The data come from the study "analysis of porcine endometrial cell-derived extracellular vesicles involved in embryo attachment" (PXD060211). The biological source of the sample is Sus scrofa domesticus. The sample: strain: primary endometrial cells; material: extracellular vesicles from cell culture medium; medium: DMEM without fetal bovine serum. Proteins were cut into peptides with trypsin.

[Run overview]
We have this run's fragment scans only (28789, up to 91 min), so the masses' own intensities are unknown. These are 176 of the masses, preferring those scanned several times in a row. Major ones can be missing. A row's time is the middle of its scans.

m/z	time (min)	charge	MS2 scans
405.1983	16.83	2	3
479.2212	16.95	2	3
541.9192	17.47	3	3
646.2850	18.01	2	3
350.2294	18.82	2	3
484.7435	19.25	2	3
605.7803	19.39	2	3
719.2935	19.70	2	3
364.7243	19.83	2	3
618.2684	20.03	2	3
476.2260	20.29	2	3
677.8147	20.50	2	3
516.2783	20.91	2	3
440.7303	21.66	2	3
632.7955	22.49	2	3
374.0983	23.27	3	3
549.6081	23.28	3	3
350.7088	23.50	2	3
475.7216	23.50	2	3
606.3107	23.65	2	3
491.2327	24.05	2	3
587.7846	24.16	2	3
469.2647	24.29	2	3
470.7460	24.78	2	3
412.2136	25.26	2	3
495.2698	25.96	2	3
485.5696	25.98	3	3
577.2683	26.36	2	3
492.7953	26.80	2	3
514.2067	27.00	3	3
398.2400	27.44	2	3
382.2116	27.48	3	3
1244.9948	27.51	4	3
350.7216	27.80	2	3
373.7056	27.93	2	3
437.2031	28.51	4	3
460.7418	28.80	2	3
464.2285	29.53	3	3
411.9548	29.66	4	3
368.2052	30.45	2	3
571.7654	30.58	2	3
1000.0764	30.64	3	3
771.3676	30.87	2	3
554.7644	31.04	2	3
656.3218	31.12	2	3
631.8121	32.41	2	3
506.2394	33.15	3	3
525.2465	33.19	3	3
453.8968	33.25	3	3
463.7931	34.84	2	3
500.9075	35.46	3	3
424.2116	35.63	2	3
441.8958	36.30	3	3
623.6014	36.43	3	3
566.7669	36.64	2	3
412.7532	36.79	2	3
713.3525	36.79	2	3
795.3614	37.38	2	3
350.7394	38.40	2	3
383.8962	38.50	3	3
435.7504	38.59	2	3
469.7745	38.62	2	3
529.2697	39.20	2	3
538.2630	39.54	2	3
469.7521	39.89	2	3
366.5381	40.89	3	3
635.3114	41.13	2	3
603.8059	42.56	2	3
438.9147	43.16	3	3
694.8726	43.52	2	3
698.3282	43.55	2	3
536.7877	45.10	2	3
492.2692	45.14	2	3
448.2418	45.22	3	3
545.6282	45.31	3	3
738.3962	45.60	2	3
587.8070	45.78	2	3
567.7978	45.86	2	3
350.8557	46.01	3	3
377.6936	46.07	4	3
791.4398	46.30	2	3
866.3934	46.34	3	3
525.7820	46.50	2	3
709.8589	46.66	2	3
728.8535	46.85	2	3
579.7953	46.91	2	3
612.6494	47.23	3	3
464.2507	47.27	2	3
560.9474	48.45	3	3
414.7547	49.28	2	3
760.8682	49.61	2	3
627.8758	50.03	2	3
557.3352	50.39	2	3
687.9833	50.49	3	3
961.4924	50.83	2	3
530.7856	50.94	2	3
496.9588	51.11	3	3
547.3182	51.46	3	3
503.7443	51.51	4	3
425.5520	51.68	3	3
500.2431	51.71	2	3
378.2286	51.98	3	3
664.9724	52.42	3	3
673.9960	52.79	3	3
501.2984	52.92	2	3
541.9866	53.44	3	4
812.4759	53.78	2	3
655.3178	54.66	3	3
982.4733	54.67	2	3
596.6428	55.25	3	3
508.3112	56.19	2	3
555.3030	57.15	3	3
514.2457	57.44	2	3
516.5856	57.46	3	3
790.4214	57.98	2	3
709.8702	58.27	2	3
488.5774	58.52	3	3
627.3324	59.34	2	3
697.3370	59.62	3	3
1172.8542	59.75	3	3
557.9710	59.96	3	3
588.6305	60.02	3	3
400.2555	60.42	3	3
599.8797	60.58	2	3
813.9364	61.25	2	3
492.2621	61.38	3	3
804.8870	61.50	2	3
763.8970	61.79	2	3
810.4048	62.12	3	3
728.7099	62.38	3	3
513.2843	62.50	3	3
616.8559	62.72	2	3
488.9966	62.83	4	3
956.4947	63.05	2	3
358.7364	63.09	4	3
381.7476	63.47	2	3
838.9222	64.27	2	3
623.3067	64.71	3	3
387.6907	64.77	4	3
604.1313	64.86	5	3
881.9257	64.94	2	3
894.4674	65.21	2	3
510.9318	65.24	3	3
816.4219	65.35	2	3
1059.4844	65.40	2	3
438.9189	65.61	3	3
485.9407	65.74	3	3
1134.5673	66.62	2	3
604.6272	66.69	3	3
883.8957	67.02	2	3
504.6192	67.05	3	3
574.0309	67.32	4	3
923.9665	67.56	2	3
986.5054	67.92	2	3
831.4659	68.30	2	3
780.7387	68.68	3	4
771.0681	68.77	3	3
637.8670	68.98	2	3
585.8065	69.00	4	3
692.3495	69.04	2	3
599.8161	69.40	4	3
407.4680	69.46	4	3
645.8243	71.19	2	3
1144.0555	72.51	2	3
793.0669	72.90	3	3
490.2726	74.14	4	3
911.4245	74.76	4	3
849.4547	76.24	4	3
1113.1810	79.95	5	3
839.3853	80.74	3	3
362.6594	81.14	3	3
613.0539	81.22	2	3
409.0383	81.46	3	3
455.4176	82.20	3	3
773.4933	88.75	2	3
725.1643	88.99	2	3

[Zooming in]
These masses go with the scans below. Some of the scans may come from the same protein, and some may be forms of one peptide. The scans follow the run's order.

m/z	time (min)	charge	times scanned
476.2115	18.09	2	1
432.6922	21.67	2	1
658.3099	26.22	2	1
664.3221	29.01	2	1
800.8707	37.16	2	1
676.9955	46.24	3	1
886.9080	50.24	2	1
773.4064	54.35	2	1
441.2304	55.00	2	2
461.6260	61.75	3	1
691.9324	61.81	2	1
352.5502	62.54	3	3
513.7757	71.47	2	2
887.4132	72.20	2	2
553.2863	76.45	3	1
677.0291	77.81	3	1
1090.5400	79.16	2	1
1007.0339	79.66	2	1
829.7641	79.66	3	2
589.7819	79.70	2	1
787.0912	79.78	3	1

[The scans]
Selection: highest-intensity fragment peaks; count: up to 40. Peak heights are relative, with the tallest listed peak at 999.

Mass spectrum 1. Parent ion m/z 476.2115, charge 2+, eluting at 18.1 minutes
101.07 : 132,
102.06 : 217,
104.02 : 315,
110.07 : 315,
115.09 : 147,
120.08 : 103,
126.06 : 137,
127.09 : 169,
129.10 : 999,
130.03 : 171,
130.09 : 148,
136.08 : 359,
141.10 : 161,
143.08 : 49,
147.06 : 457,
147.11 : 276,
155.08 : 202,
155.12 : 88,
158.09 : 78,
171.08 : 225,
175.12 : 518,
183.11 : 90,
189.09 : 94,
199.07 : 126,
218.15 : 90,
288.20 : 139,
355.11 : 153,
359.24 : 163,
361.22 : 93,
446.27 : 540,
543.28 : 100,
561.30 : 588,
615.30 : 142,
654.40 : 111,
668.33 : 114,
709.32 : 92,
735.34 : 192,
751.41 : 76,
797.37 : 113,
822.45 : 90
Likeliest peptide: ESC[+71.0371]DSALR (0.90)
Marked peaks: 102.06 is a1, 158.09 is y1-NH3, 175.12 is y1, 189.09 is a2, 199.07 is b2-H2O, 288.20 is y2, 359.24 is y3, 446.27 is y4, 543.28 is y5-H2O, 561.30 is y5, 735.34 is y6

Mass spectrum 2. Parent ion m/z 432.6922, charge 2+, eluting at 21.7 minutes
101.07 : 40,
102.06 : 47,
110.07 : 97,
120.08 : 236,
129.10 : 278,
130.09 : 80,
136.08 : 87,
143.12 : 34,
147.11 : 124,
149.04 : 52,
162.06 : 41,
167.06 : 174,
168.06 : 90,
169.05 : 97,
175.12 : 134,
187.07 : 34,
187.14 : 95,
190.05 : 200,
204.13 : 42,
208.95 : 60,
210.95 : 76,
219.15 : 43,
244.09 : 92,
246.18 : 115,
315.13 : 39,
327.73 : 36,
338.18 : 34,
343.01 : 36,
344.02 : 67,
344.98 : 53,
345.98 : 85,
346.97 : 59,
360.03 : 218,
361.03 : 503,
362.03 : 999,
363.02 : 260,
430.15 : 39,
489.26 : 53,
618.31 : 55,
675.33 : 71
Likeliest peptide: (ac)-M(ox)DAGADVK (0.90)
Marked peaks: 129.10 is y1-H2O, 130.09 is y1-NH3, 147.11 is y1, 162.06 is a1, 190.05 is b1, 246.18 is y2, 489.26 is y5, 675.33 is y7

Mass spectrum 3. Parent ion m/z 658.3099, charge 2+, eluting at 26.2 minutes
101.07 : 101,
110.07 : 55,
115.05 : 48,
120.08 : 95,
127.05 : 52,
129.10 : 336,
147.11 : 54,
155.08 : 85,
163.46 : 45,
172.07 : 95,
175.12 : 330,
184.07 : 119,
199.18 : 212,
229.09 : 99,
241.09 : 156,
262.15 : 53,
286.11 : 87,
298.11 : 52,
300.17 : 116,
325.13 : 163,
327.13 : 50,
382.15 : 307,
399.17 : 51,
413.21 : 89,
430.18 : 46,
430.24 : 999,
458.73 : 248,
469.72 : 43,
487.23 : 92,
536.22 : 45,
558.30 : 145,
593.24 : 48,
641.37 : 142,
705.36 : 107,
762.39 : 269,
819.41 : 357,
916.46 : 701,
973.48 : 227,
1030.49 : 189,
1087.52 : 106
Likeliest peptide: GGGGGGGPGGFQPASR (0.99)
Marked peaks: 101.07 is imm Q, 115.05 is b2, 120.08 is imm F, 155.08 is int(GP), 172.07 is b3, 175.12 is y1, 229.09 is b4, 262.15 is y2, 286.11 is b5, 325.13 is b6-H2O, 382.15 is b7-H2O, 413.21 is y4-NH3, 430.24 is y4, 458.73 is y9++, 487.23 is int(PGGFQ), 536.22 is b9-H2O, 558.30 is y5, 593.24 is b10-H2O, 705.36 is y6, 762.39 is y7, 819.41 is y8, 916.46 is y9, 973.48 is y10, 1030.49 is y11, 1087.52 is y12

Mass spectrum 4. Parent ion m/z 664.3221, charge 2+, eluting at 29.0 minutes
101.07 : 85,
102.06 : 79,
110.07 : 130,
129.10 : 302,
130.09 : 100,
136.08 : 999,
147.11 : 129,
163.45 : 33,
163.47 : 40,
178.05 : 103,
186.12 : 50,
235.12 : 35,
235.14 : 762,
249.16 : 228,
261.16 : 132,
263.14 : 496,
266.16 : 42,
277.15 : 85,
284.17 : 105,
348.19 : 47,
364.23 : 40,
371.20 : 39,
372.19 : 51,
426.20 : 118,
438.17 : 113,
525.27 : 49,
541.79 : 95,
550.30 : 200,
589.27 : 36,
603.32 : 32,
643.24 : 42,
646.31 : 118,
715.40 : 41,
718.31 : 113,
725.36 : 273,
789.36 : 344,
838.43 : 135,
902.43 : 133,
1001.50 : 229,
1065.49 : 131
Likeliest peptide: YVYIAESM(ox)AHK (0.99)
Marked peaks: 102.06 is imm E, 110.07 is imm H, 129.10 is y1-H2O, 130.09 is y1-NH3, 136.08 is imm Y, 147.11 is y1, 235.14 is a2, 249.16 is int(YI-CO), 263.14 is b2, 266.16 is y2-H2O, 277.15 is int(YI), 284.17 is y2, 348.19 is int(YIA), 426.20 is b3, 525.27 is y5-CH4SO, 589.27 is y5, 718.31 is y6, 725.36 is y7-CH4SO, 789.36 is y7, 902.43 is y8, 1001.50 is y9-CH4SO, 1065.49 is y9

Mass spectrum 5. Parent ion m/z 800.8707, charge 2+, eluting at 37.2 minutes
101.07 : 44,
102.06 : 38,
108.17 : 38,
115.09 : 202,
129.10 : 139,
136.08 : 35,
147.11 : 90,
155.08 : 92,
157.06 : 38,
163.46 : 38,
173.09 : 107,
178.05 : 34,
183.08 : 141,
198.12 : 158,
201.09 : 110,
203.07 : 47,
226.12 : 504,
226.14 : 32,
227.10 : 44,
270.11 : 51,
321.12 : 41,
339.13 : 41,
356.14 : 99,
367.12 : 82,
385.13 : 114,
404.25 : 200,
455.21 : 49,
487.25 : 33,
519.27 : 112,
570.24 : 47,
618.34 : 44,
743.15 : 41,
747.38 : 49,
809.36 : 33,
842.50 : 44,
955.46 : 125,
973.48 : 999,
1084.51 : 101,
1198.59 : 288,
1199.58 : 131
Likeliest peptide: EASDPQPEEVDGSLK (0.99)
Marked peaks: 101.07 is imm Q, 102.06 is a1, 129.10 is y1-H2O, 147.11 is y1, 173.09 is a2, 183.08 is b2-H2O, 198.12 is int(PQ-CO), 201.09 is b2, 203.07 is int(SD), 226.12 is int(PQ), 227.10 is int(PE), 270.11 is b3-H2O, 356.14 is int(PEE), 385.13 is b4-H2O, 404.25 is y4, 455.21 is int(PEEV), 487.25 is y9++, 519.27 is y5, 570.24 is int(PEEVD), 618.34 is y6, 747.38 is y7, 955.46 is y9-H2O, 973.48 is y9, 1084.51 is y10-NH3, 1198.59 is y11

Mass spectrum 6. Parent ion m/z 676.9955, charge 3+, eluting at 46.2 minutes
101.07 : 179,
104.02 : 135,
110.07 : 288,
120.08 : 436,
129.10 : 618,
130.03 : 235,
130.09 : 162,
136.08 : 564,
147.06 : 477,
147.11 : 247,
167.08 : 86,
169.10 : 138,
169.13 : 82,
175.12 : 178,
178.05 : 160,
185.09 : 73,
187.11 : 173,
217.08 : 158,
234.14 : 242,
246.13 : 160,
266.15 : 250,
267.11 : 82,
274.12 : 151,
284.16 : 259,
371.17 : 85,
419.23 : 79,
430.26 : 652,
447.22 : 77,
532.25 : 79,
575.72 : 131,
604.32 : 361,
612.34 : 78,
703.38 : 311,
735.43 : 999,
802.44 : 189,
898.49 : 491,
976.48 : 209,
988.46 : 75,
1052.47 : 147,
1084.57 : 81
Likeliest peptide: VREM[+15.9949]FGSGTAC[+71.0371]VVC[+71.0371]PVSK as its M+1 isotope (0.90)
Marked peaks: 120.08 is b2-NH3++, 129.10 is y1-H2O, 130.09 is y1-NH3, 147.11 is y1, 234.14 is y2, 266.15 is int(PVS-H2O), 284.16 is int(PVS), 371.17 is int(VC[+71.0371]P), 430.26 is y4, 532.25 is b4, 604.32 is y5, 703.38 is y6, 802.44 is y7, 976.48 is y8, 1052.47 is b10

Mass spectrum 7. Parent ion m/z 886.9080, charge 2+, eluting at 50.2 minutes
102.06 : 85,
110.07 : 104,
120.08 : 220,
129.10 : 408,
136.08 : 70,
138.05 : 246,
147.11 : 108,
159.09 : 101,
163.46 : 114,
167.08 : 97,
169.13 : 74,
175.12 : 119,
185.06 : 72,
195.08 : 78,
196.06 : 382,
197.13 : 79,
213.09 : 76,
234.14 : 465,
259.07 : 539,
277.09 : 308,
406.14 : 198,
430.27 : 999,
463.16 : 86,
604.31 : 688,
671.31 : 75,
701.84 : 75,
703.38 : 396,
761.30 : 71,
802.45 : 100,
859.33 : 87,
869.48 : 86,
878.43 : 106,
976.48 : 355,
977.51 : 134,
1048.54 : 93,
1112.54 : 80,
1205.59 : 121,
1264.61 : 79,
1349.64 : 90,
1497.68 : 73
Likeliest peptide: EM[+15.9949]FGSGTAC[+71.0371]VVC[+71.0371]PVSK (0.90)
Marked peaks: 102.06 is a1, 120.08 is imm F, 129.10 is y1-H2O, 147.11 is y1, 169.13 is int(PV-CO), 197.13 is int(PV), 213.09 is b2-CH4SO, 234.14 is y2, 259.07 is b2-H2O, 277.09 is b2, 406.14 is b3-H2O, 430.27 is y4, 463.16 is b4-H2O, 604.31 is y5, 703.38 is y6, 802.45 is y7, 976.48 is y8, 1205.59 is y11, 1349.64 is y13

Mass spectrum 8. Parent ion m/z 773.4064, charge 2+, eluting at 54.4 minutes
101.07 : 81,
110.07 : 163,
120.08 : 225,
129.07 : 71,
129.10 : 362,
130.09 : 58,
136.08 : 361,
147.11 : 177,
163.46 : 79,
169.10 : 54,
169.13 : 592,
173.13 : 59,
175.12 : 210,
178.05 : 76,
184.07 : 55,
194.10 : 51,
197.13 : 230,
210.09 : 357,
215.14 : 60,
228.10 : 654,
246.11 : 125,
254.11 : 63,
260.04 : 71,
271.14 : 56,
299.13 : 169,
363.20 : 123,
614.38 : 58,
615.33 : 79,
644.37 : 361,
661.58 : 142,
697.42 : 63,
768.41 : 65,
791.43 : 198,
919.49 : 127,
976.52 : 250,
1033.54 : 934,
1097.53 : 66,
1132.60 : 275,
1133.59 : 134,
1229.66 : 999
Likeliest peptide: GSTAPVGGGAFPAISTR (0.99)
Marked peaks: 101.07 is int(GA-CO), 120.08 is imm F, 129.07 is int(GA), 169.10 is int(AP), 169.13 is int(PV-CO), 175.12 is y1, 197.13 is int(PV), 228.10 is b3-H2O, 246.11 is b3, 271.14 is int(VGGG), 299.13 is b4-H2O, 363.20 is y3, 615.33 is y13++, 644.37 is y6, 919.49 is y9, 976.52 is y10, 1033.54 is y11, 1132.60 is y12, 1229.66 is y13

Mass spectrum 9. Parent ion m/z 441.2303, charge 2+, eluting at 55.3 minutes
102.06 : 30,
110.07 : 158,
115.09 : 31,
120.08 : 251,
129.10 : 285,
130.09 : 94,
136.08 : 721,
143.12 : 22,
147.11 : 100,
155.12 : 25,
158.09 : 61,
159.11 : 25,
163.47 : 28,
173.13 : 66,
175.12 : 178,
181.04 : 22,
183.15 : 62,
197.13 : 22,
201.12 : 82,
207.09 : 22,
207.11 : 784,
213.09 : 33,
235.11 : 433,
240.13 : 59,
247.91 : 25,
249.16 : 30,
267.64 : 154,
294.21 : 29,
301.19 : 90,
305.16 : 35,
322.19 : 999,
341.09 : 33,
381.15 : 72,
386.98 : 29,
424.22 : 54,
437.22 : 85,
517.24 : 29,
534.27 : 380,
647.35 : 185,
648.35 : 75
Likeliest peptide: AYLPDFR (0.99)
Marked peaks: 120.08 is imm F, 136.08 is imm Y, 158.09 is y1-NH3, 175.12 is y1, 207.11 is a2, 213.09 is int(PD), 235.11 is b2, 267.64 is y4++, 305.16 is y2-NH3, 322.19 is y2, 437.22 is y3, 517.24 is y4-NH3, 534.27 is y4, 647.35 is y5

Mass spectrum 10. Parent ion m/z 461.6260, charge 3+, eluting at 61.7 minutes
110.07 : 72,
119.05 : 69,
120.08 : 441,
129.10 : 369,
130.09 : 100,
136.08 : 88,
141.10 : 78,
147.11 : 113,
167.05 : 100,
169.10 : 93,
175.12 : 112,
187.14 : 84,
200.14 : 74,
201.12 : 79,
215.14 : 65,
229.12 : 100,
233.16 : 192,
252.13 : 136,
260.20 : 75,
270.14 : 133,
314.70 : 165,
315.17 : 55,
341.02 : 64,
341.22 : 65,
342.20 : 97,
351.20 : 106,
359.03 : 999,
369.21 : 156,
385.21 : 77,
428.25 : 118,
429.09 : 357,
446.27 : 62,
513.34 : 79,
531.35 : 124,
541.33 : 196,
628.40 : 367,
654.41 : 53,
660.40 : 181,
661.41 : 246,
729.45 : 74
Likeliest peptide: AKDLIITPATVLK (0.99)
Marked peaks: 129.10 is y1-H2O, 130.09 is y1-NH3, 147.11 is y1, 200.14 is b2, 252.13 is int(TPA-H2O), 260.20 is y2, 270.14 is int(TPA), 314.70 is y6++, 315.17 is b3, 342.20 is int(DLI), 369.21 is int(PATV), 428.25 is b4, 513.34 is y5-H2O, 531.35 is y5, 541.33 is b5, 628.40 is y6, 654.41 is b6, 729.45 is y7

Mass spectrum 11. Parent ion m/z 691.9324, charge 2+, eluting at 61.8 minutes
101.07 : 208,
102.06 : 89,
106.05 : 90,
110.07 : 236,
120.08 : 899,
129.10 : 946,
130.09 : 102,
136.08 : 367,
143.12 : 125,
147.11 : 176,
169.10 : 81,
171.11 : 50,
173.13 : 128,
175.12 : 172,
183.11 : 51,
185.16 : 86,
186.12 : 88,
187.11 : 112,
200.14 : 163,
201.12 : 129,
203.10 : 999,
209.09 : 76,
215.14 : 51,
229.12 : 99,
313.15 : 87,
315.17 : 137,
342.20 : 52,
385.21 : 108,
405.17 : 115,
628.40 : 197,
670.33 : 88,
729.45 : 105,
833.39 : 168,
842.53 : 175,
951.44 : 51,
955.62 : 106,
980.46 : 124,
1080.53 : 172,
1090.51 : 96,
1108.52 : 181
Same neutral mass as scan 10, in a different charge state and at about the same time. Recurring here: that scan's b2, b3, y1, y6 and y7.
Likeliest peptide: AKDLIITPATVLK (0.99)
Marked peaks: 129.10 is y1-H2O, 130.09 is y1-NH3, 147.11 is y1, 183.11 is b2-NH3, 200.14 is b2, 315.17 is b3, 628.40 is y6, 729.45 is y7, 842.53 is y8, 955.62 is y9

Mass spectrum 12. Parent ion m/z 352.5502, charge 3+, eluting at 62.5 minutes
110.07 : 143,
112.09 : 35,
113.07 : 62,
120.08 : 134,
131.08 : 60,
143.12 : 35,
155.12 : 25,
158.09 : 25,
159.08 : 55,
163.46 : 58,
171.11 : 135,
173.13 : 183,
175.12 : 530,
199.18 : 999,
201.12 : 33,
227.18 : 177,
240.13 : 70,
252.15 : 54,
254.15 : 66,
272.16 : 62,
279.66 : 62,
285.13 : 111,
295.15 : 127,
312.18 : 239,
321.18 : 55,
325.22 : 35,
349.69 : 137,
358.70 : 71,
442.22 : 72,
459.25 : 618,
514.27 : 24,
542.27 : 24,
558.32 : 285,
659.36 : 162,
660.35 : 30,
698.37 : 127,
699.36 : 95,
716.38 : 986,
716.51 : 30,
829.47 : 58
Likeliest peptide: LLIGTVFHR (0.99)
Marked peaks: 110.07 is imm H, 112.09 is imm R-NH3, 120.08 is imm F, 131.08 is int(GT-CO), 143.12 is int(IG-CO), 158.09 is y1-NH3, 159.08 is int(GT), 171.11 is int(IG), 173.13 is int(TV-CO), 175.12 is y1, 199.18 is a2, 201.12 is int(TV), 227.18 is b2, 254.15 is int(IGT-H2O), 272.16 is int(IGT), 279.66 is y4++, 285.13 is int(FH), 295.15 is y2-NH3, 312.18 is y2, 321.18 is y5-H2O++, 349.69 is y6-H2O++, 358.70 is y6++, 442.22 is y3-NH3, 459.25 is y3, 558.32 is y4, 659.36 is y5, 698.37 is y6-H2O, 699.36 is y6-NH3, 716.38 is y6, 829.47 is y7

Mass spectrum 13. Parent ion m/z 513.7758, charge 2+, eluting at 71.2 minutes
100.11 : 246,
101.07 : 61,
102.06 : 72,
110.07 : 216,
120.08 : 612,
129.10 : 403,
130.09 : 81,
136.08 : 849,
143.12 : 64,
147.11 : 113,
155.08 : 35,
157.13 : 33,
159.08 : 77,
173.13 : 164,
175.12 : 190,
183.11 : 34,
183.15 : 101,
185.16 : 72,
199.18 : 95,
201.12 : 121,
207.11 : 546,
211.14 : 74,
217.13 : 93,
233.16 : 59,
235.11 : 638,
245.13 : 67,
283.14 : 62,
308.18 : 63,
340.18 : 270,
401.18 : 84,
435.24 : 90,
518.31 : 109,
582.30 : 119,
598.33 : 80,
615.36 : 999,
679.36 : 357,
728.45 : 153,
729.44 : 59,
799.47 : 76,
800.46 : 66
Likeliest peptide: YALPFLM(ox)R (0.99)
Marked peaks: 120.08 is imm F, 136.08 is imm Y, 175.12 is y1, 183.15 is int(LP-CO), 207.11 is a2, 211.14 is int(LP), 217.13 is int(PF-CO), 235.11 is b2, 245.13 is int(PF), 283.14 is y4-NH3++, 308.18 is y5-CH4SO++, 340.18 is y5++, 435.24 is y3, 518.31 is y4-CH4SO, 582.30 is y4, 615.36 is y5-CH4SO, 679.36 is y5, 728.45 is y6-CH4SO

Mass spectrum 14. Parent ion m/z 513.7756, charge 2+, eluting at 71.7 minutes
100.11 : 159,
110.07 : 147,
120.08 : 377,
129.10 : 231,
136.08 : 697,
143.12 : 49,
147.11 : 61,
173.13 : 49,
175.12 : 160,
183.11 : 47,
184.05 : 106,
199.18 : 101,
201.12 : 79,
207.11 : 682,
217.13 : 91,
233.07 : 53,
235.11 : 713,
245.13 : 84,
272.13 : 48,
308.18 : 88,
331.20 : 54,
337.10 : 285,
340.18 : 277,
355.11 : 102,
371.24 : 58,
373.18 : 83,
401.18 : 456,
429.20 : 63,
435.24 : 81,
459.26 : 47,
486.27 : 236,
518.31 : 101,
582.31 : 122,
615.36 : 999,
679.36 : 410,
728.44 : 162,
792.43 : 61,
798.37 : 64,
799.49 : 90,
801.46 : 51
Same precursor as scan 13. The peaks in common include that scan's b2, y1, y3, y4, y5 and y5++.
Likeliest peptide: YALPFLM(ox)R (0.99)
Marked peaks: 120.08 is imm F, 136.08 is imm Y, 175.12 is y1, 207.11 is a2, 217.13 is int(PF-CO), 235.11 is b2, 245.13 is int(PF), 308.18 is y5-CH4SO++, 340.18 is y5++, 371.24 is y3-CH4SO, 435.24 is y3, 518.31 is y4-CH4SO, 582.31 is y4, 615.36 is y5-CH4SO, 679.36 is y5, 728.44 is y6-CH4SO

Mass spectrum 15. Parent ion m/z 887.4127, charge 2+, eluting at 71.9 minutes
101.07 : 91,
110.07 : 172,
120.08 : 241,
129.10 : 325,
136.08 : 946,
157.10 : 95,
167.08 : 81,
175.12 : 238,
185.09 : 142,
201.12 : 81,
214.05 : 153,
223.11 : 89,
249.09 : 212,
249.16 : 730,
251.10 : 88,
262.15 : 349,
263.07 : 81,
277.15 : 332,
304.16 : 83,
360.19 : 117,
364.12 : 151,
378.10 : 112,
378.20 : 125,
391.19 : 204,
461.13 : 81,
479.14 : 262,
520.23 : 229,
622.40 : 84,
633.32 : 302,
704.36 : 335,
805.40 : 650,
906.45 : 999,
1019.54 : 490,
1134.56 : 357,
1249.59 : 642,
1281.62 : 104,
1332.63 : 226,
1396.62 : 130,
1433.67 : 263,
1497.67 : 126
Likeliest peptide: YLTM(ox)DDLTTALEESR (0.99)
Marked peaks: 136.08 is imm Y, 175.12 is y1, 249.09 is int(TM(ox)), 249.16 is a2, 262.15 is y2, 263.07 is int(M(ox)D), 277.15 is b2, 360.19 is b3-H2O, 364.12 is int(TM(ox)D), 378.10 is int(M(ox)DD), 378.20 is b3, 391.19 is y3, 479.14 is int(TM(ox)DD), 520.23 is y4, 633.32 is y5, 704.36 is y6, 805.40 is y7, 906.45 is y8, 1019.54 is y9, 1134.56 is y10, 1249.59 is y11, 1332.63 is y12-CH4SO, 1396.62 is y12, 1433.67 is y13-CH4SO, 1497.67 is y13

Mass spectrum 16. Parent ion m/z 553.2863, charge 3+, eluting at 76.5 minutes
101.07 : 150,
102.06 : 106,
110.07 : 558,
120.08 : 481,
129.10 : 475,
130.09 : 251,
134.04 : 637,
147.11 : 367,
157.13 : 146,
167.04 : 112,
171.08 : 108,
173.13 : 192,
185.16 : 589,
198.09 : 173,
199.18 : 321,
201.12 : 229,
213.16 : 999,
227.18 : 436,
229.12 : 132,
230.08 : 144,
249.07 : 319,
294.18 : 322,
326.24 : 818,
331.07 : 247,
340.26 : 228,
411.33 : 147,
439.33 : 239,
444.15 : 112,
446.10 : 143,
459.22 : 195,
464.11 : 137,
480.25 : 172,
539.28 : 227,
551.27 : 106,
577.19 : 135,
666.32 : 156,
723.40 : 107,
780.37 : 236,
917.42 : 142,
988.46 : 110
Likeliest peptide: QSILDLAHNWGEFK (0.90)
Marked peaks: 101.07 is a1, 102.06 is imm E, 110.07 is imm H, 120.08 is imm F, 129.10 is y1-H2O, 130.09 is y1-NH3, 147.11 is y1, 198.09 is b2-H2O, 294.18 is y2, 459.22 is y7++, 480.25 is y4, 539.28 is b5-H2O, 666.32 is y5, 723.40 is b7-H2O, 780.37 is y6, 917.42 is y7, 988.46 is y8

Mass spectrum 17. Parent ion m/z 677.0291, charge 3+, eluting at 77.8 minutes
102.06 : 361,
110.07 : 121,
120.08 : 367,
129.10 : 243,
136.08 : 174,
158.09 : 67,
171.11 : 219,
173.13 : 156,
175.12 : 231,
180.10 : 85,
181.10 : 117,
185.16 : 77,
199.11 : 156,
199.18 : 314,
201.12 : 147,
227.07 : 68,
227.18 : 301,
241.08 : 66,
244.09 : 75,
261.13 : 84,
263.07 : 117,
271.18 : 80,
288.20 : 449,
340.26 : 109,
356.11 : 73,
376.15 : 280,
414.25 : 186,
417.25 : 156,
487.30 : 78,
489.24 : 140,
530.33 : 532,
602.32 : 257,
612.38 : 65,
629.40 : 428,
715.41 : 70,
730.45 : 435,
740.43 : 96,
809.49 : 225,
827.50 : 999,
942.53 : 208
Likeliest peptide: ILLM(ox)DLNEEDPTVLELR (0.90)
Marked peaks: 102.06 is imm E, 158.09 is y1-NH3, 171.11 is int(PT-CO), 173.13 is int(TV-CO), 175.12 is y1, 181.10 is int(PT-H2O), 199.11 is int(PT), 199.18 is a2, 201.12 is int(TV), 227.18 is b2, 244.09 is int(NE), 261.13 is int(LM(ox)), 263.07 is int(M(ox)D), 271.18 is y2-NH3, 288.20 is y2, 340.26 is b3, 376.15 is int(LM(ox)D), 414.25 is y7++, 417.25 is y3, 487.30 is b4, 489.24 is int(LLM(ox)D), 530.33 is y4, 602.32 is b5, 629.40 is y5, 715.41 is b6, 730.45 is y6, 809.49 is y7-H2O, 827.50 is y7, 942.53 is y8

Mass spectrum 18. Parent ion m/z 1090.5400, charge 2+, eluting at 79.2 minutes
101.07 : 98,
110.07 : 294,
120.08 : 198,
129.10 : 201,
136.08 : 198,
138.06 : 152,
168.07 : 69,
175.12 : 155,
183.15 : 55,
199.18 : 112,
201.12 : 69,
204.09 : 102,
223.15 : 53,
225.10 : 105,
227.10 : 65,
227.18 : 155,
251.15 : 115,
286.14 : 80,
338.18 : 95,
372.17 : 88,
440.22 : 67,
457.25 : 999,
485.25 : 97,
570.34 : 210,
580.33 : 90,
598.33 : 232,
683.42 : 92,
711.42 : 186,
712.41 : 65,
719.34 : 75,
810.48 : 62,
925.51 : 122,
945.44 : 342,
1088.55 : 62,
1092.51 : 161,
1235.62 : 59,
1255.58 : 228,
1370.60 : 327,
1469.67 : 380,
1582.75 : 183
Likeliest peptide: ILFSHLVDYFPEFDGPQR (0.99)
Marked peaks: 101.07 is imm Q, 110.07 is imm H, 120.08 is imm F, 136.08 is imm Y, 175.12 is y1, 199.18 is a2, 223.15 is int(HL-CO), 225.10 is int(SH), 227.10 is int(PE), 227.18 is b2, 251.15 is int(HL), 338.18 is int(SHL), 372.17 is int(FSH), 440.22 is y4-NH3, 457.25 is y4, 485.25 is int(LFSH), 570.34 is a5, 580.33 is b5-H2O, 598.33 is b5, 683.42 is a6, 711.42 is b6, 719.34 is y6, 810.48 is b7, 925.51 is b8, 945.44 is y8, 1092.51 is y9, 1255.58 is y10, 1370.60 is y11, 1469.67 is y12, 1582.75 is y13

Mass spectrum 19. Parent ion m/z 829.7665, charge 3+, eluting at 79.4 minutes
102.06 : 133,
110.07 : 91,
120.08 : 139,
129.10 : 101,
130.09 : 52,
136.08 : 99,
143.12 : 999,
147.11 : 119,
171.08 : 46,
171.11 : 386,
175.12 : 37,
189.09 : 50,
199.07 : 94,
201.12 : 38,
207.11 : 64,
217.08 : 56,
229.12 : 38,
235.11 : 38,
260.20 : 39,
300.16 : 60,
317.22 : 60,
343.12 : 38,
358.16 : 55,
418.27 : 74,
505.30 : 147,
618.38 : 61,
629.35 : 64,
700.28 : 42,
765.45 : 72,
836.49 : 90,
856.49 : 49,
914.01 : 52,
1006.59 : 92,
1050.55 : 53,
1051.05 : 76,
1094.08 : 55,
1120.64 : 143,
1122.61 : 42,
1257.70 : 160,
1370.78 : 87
Likeliest peptide: GIESGSEDLEVLHNGLAFISTGLK as its M+1 isotope (0.99)
Marked peaks: 102.06 is imm E, 110.07 is imm H, 120.08 is imm F, 129.10 is y1-H2O, 130.09 is y1-NH3, 143.12 is a2, 147.11 is y1, 171.08 is int(ST-H2O), 171.11 is b2, 189.09 is int(ST), 199.07 is int(ES-H2O), 201.12 is y4-NH3++, 217.08 is int(ES), 229.12 is int(DL), 260.20 is y2, 300.16 is b3, 317.22 is y3, 358.16 is int(EDL), 418.27 is y4, 505.30 is y5, 618.38 is y6, 629.35 is y12++, 765.45 is y7, 836.49 is y8, 856.49 is y16++, 914.01 is y17++, 1006.59 is y10, 1050.55 is y20++, 1051.05 is y20++ isotope, 1094.08 is y21++, 1120.64 is y11, 1257.70 is y12, 1370.78 is y13

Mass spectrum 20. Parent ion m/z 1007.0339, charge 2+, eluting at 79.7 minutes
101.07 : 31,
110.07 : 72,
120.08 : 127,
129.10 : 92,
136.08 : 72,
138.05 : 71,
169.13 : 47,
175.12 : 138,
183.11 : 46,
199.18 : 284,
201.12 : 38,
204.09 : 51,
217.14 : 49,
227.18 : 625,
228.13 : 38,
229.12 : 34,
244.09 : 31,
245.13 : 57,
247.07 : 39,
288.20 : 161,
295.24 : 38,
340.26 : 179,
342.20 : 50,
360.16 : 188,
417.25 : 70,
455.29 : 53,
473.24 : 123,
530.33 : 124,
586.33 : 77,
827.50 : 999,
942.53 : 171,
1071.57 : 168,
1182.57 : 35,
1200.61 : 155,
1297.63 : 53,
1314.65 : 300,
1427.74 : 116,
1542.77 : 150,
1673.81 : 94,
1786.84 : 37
Relative to scan 17, this peptide measures about 16.01 Da lighter. The peaks in common include scan 17's b2, b3, y1, y2, y3, y4, y7 and y8.
Likeliest peptide: ILLMDLNEEDPTVLELR (0.99)
Marked peaks: 175.12 is y1, 183.11 is int(TV-H2O), 199.18 is a2, 201.12 is int(TV), 217.14 is int(LM-CO), 227.18 is b2, 228.13 is int(LN), 229.12 is int(DL), 244.09 is int(NE), 245.13 is int(LM), 247.07 is int(MD), 288.20 is y2, 340.26 is b3, 342.20 is int(VLE), 360.16 is int(LMD), 417.25 is y3, 455.29 is int(VLEL), 473.24 is int(LLMD), 530.33 is y4, 586.33 is b5, 827.50 is y7, 942.53 is y8, 1071.57 is y9, 1200.61 is y10, 1297.63 is y11-NH3, 1314.65 is y11, 1427.74 is y12, 1542.77 is y13, 1673.81 is y14

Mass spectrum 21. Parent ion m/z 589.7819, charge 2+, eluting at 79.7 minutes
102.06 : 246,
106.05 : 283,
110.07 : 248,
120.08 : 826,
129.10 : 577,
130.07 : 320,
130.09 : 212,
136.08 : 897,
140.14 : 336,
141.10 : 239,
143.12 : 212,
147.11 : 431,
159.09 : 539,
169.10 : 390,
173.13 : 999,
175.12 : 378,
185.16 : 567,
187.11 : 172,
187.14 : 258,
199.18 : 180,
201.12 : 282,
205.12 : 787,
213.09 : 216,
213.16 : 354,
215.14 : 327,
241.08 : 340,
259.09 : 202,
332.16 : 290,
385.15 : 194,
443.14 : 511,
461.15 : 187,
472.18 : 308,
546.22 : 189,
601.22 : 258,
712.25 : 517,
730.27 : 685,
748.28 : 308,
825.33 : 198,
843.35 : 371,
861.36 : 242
Likeliest peptide: EESDWTILVS (0.99)
Marked peaks: 102.06 is a1, 106.05 is y1, 159.09 is imm W, 187.11 is y2-H2O, 205.12 is y2, 241.08 is b2-H2O, 259.09 is b2, 443.14 is b4-H2O, 461.15 is b4, 730.27 is b6-H2O, 748.28 is b6, 843.35 is b7-H2O, 861.36 is b7

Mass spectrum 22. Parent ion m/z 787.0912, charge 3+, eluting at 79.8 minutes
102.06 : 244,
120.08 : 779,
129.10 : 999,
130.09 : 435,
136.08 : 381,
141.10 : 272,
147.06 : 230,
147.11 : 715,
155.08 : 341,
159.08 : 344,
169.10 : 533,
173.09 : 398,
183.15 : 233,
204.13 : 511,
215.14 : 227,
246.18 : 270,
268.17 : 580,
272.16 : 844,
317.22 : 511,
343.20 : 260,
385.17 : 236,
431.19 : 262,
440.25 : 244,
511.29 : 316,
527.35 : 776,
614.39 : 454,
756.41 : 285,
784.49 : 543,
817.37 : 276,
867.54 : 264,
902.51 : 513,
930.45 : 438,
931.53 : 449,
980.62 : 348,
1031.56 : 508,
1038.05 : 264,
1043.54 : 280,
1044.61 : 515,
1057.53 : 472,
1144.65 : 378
Likeliest peptide: ATLPAFDKEELLEC[+71.0371]IQQLVK (0.90)
Marked peaks: 102.06 is imm E, 120.08 is imm F, 129.10 is y1-H2O, 130.09 is y1-NH3, 147.11 is y1, 155.08 is b2-H2O, 173.09 is b2, 246.18 is y2, 268.17 is b3-H2O, 431.19 is int(PAFD), 902.51 is y7, 1031.56 is y8, 1144.65 is y9
Apparently also in the isolation window: SALASVIM(ox)GLSPILGK/2 at m/z 786.96, with 159.08 is b2, 204.13 is y2, 272.16 is b3, 317.22 is y3, 343.20 is b4, 527.35 is y5, 614.39 is y6, 784.49 is y8, 931.53 is y9, 1044.61 is y10

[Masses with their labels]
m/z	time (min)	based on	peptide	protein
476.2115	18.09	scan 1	ESC[+71.0371]DSALR	CAPZA1
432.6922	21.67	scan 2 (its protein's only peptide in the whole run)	(ac)-M(ox)DAGADVK	PRRT1B (rests on one peptide)
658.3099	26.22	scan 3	GGGGGGGPGGFQPASR	Purine rich element binding protein B (A0A8D1J0V2)
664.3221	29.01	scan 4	YVYIAESM(ox)AHK	PON1
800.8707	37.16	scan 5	EASDPQPEEVDGSLK	CAPZA1
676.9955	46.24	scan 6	VREM[+15.9949]FGSGTAC[+71.0371]VVC[+71.0371]PVSK as its M+1 isotope	BCAT1
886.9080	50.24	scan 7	EM[+15.9949]FGSGTAC[+71.0371]VVC[+71.0371]PVSK	BCAT1
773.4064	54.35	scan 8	GSTAPVGGGAFPAISTR	Protein disulfide-isomerase A6 (A0A8D0PGB8)
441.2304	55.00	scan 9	AYLPDFR	GFUS
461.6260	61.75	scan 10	AKDLIITPATVLK	BCAT1
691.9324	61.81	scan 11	AKDLIITPATVLK	BCAT1
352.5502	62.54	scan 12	LLIGTVFHR	PON1
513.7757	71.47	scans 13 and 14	YALPFLM(ox)R	ABHD14A
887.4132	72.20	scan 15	YLTM(ox)DDLTTALEESR	BCAT1
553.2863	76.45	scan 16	QSILDLAHNWGEFK	BCAT1
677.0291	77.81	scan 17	ILLM(ox)DLNEEDPTVLELR	PON1
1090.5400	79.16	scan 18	ILFSHLVDYFPEFDGPQR	GNA11
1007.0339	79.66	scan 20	ILLMDLNEEDPTVLELR	PON1
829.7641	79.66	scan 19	GIESGSEDLEVLHNGLAFISTGLK as its M+1 isotope	PON1
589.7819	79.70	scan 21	EESDWTILVS	BCAT1
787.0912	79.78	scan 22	ATLPAFDKEELLEC[+71.0371]IQQLVK	BCAT1

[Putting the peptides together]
- Scans 1 and 5: 2 peptides of F-actin-capping protein subunit alpha-1 (CAPZA1, A0PFK5). These scans cover residues 104-118 and 122-129 of its 286 residues.
- Scans 4, 12, 17, 19 and 20: 4 peptides of Paraoxonase (PON1, A0A4X1TW19). These scans cover residues 47-70, 85-101, 234-244 and 341-349 of its 355 residues.
- Scans 6, 7, 10, 11, 15, 16, 21 and 22: 7 peptides of Branched-chain-amino-acid aminotransferase (BCAT1, A0A8D1PFG1). These scans cover residues 100-112, 200-219, 365-378, 383-415 and 450-459 of its 459 residues.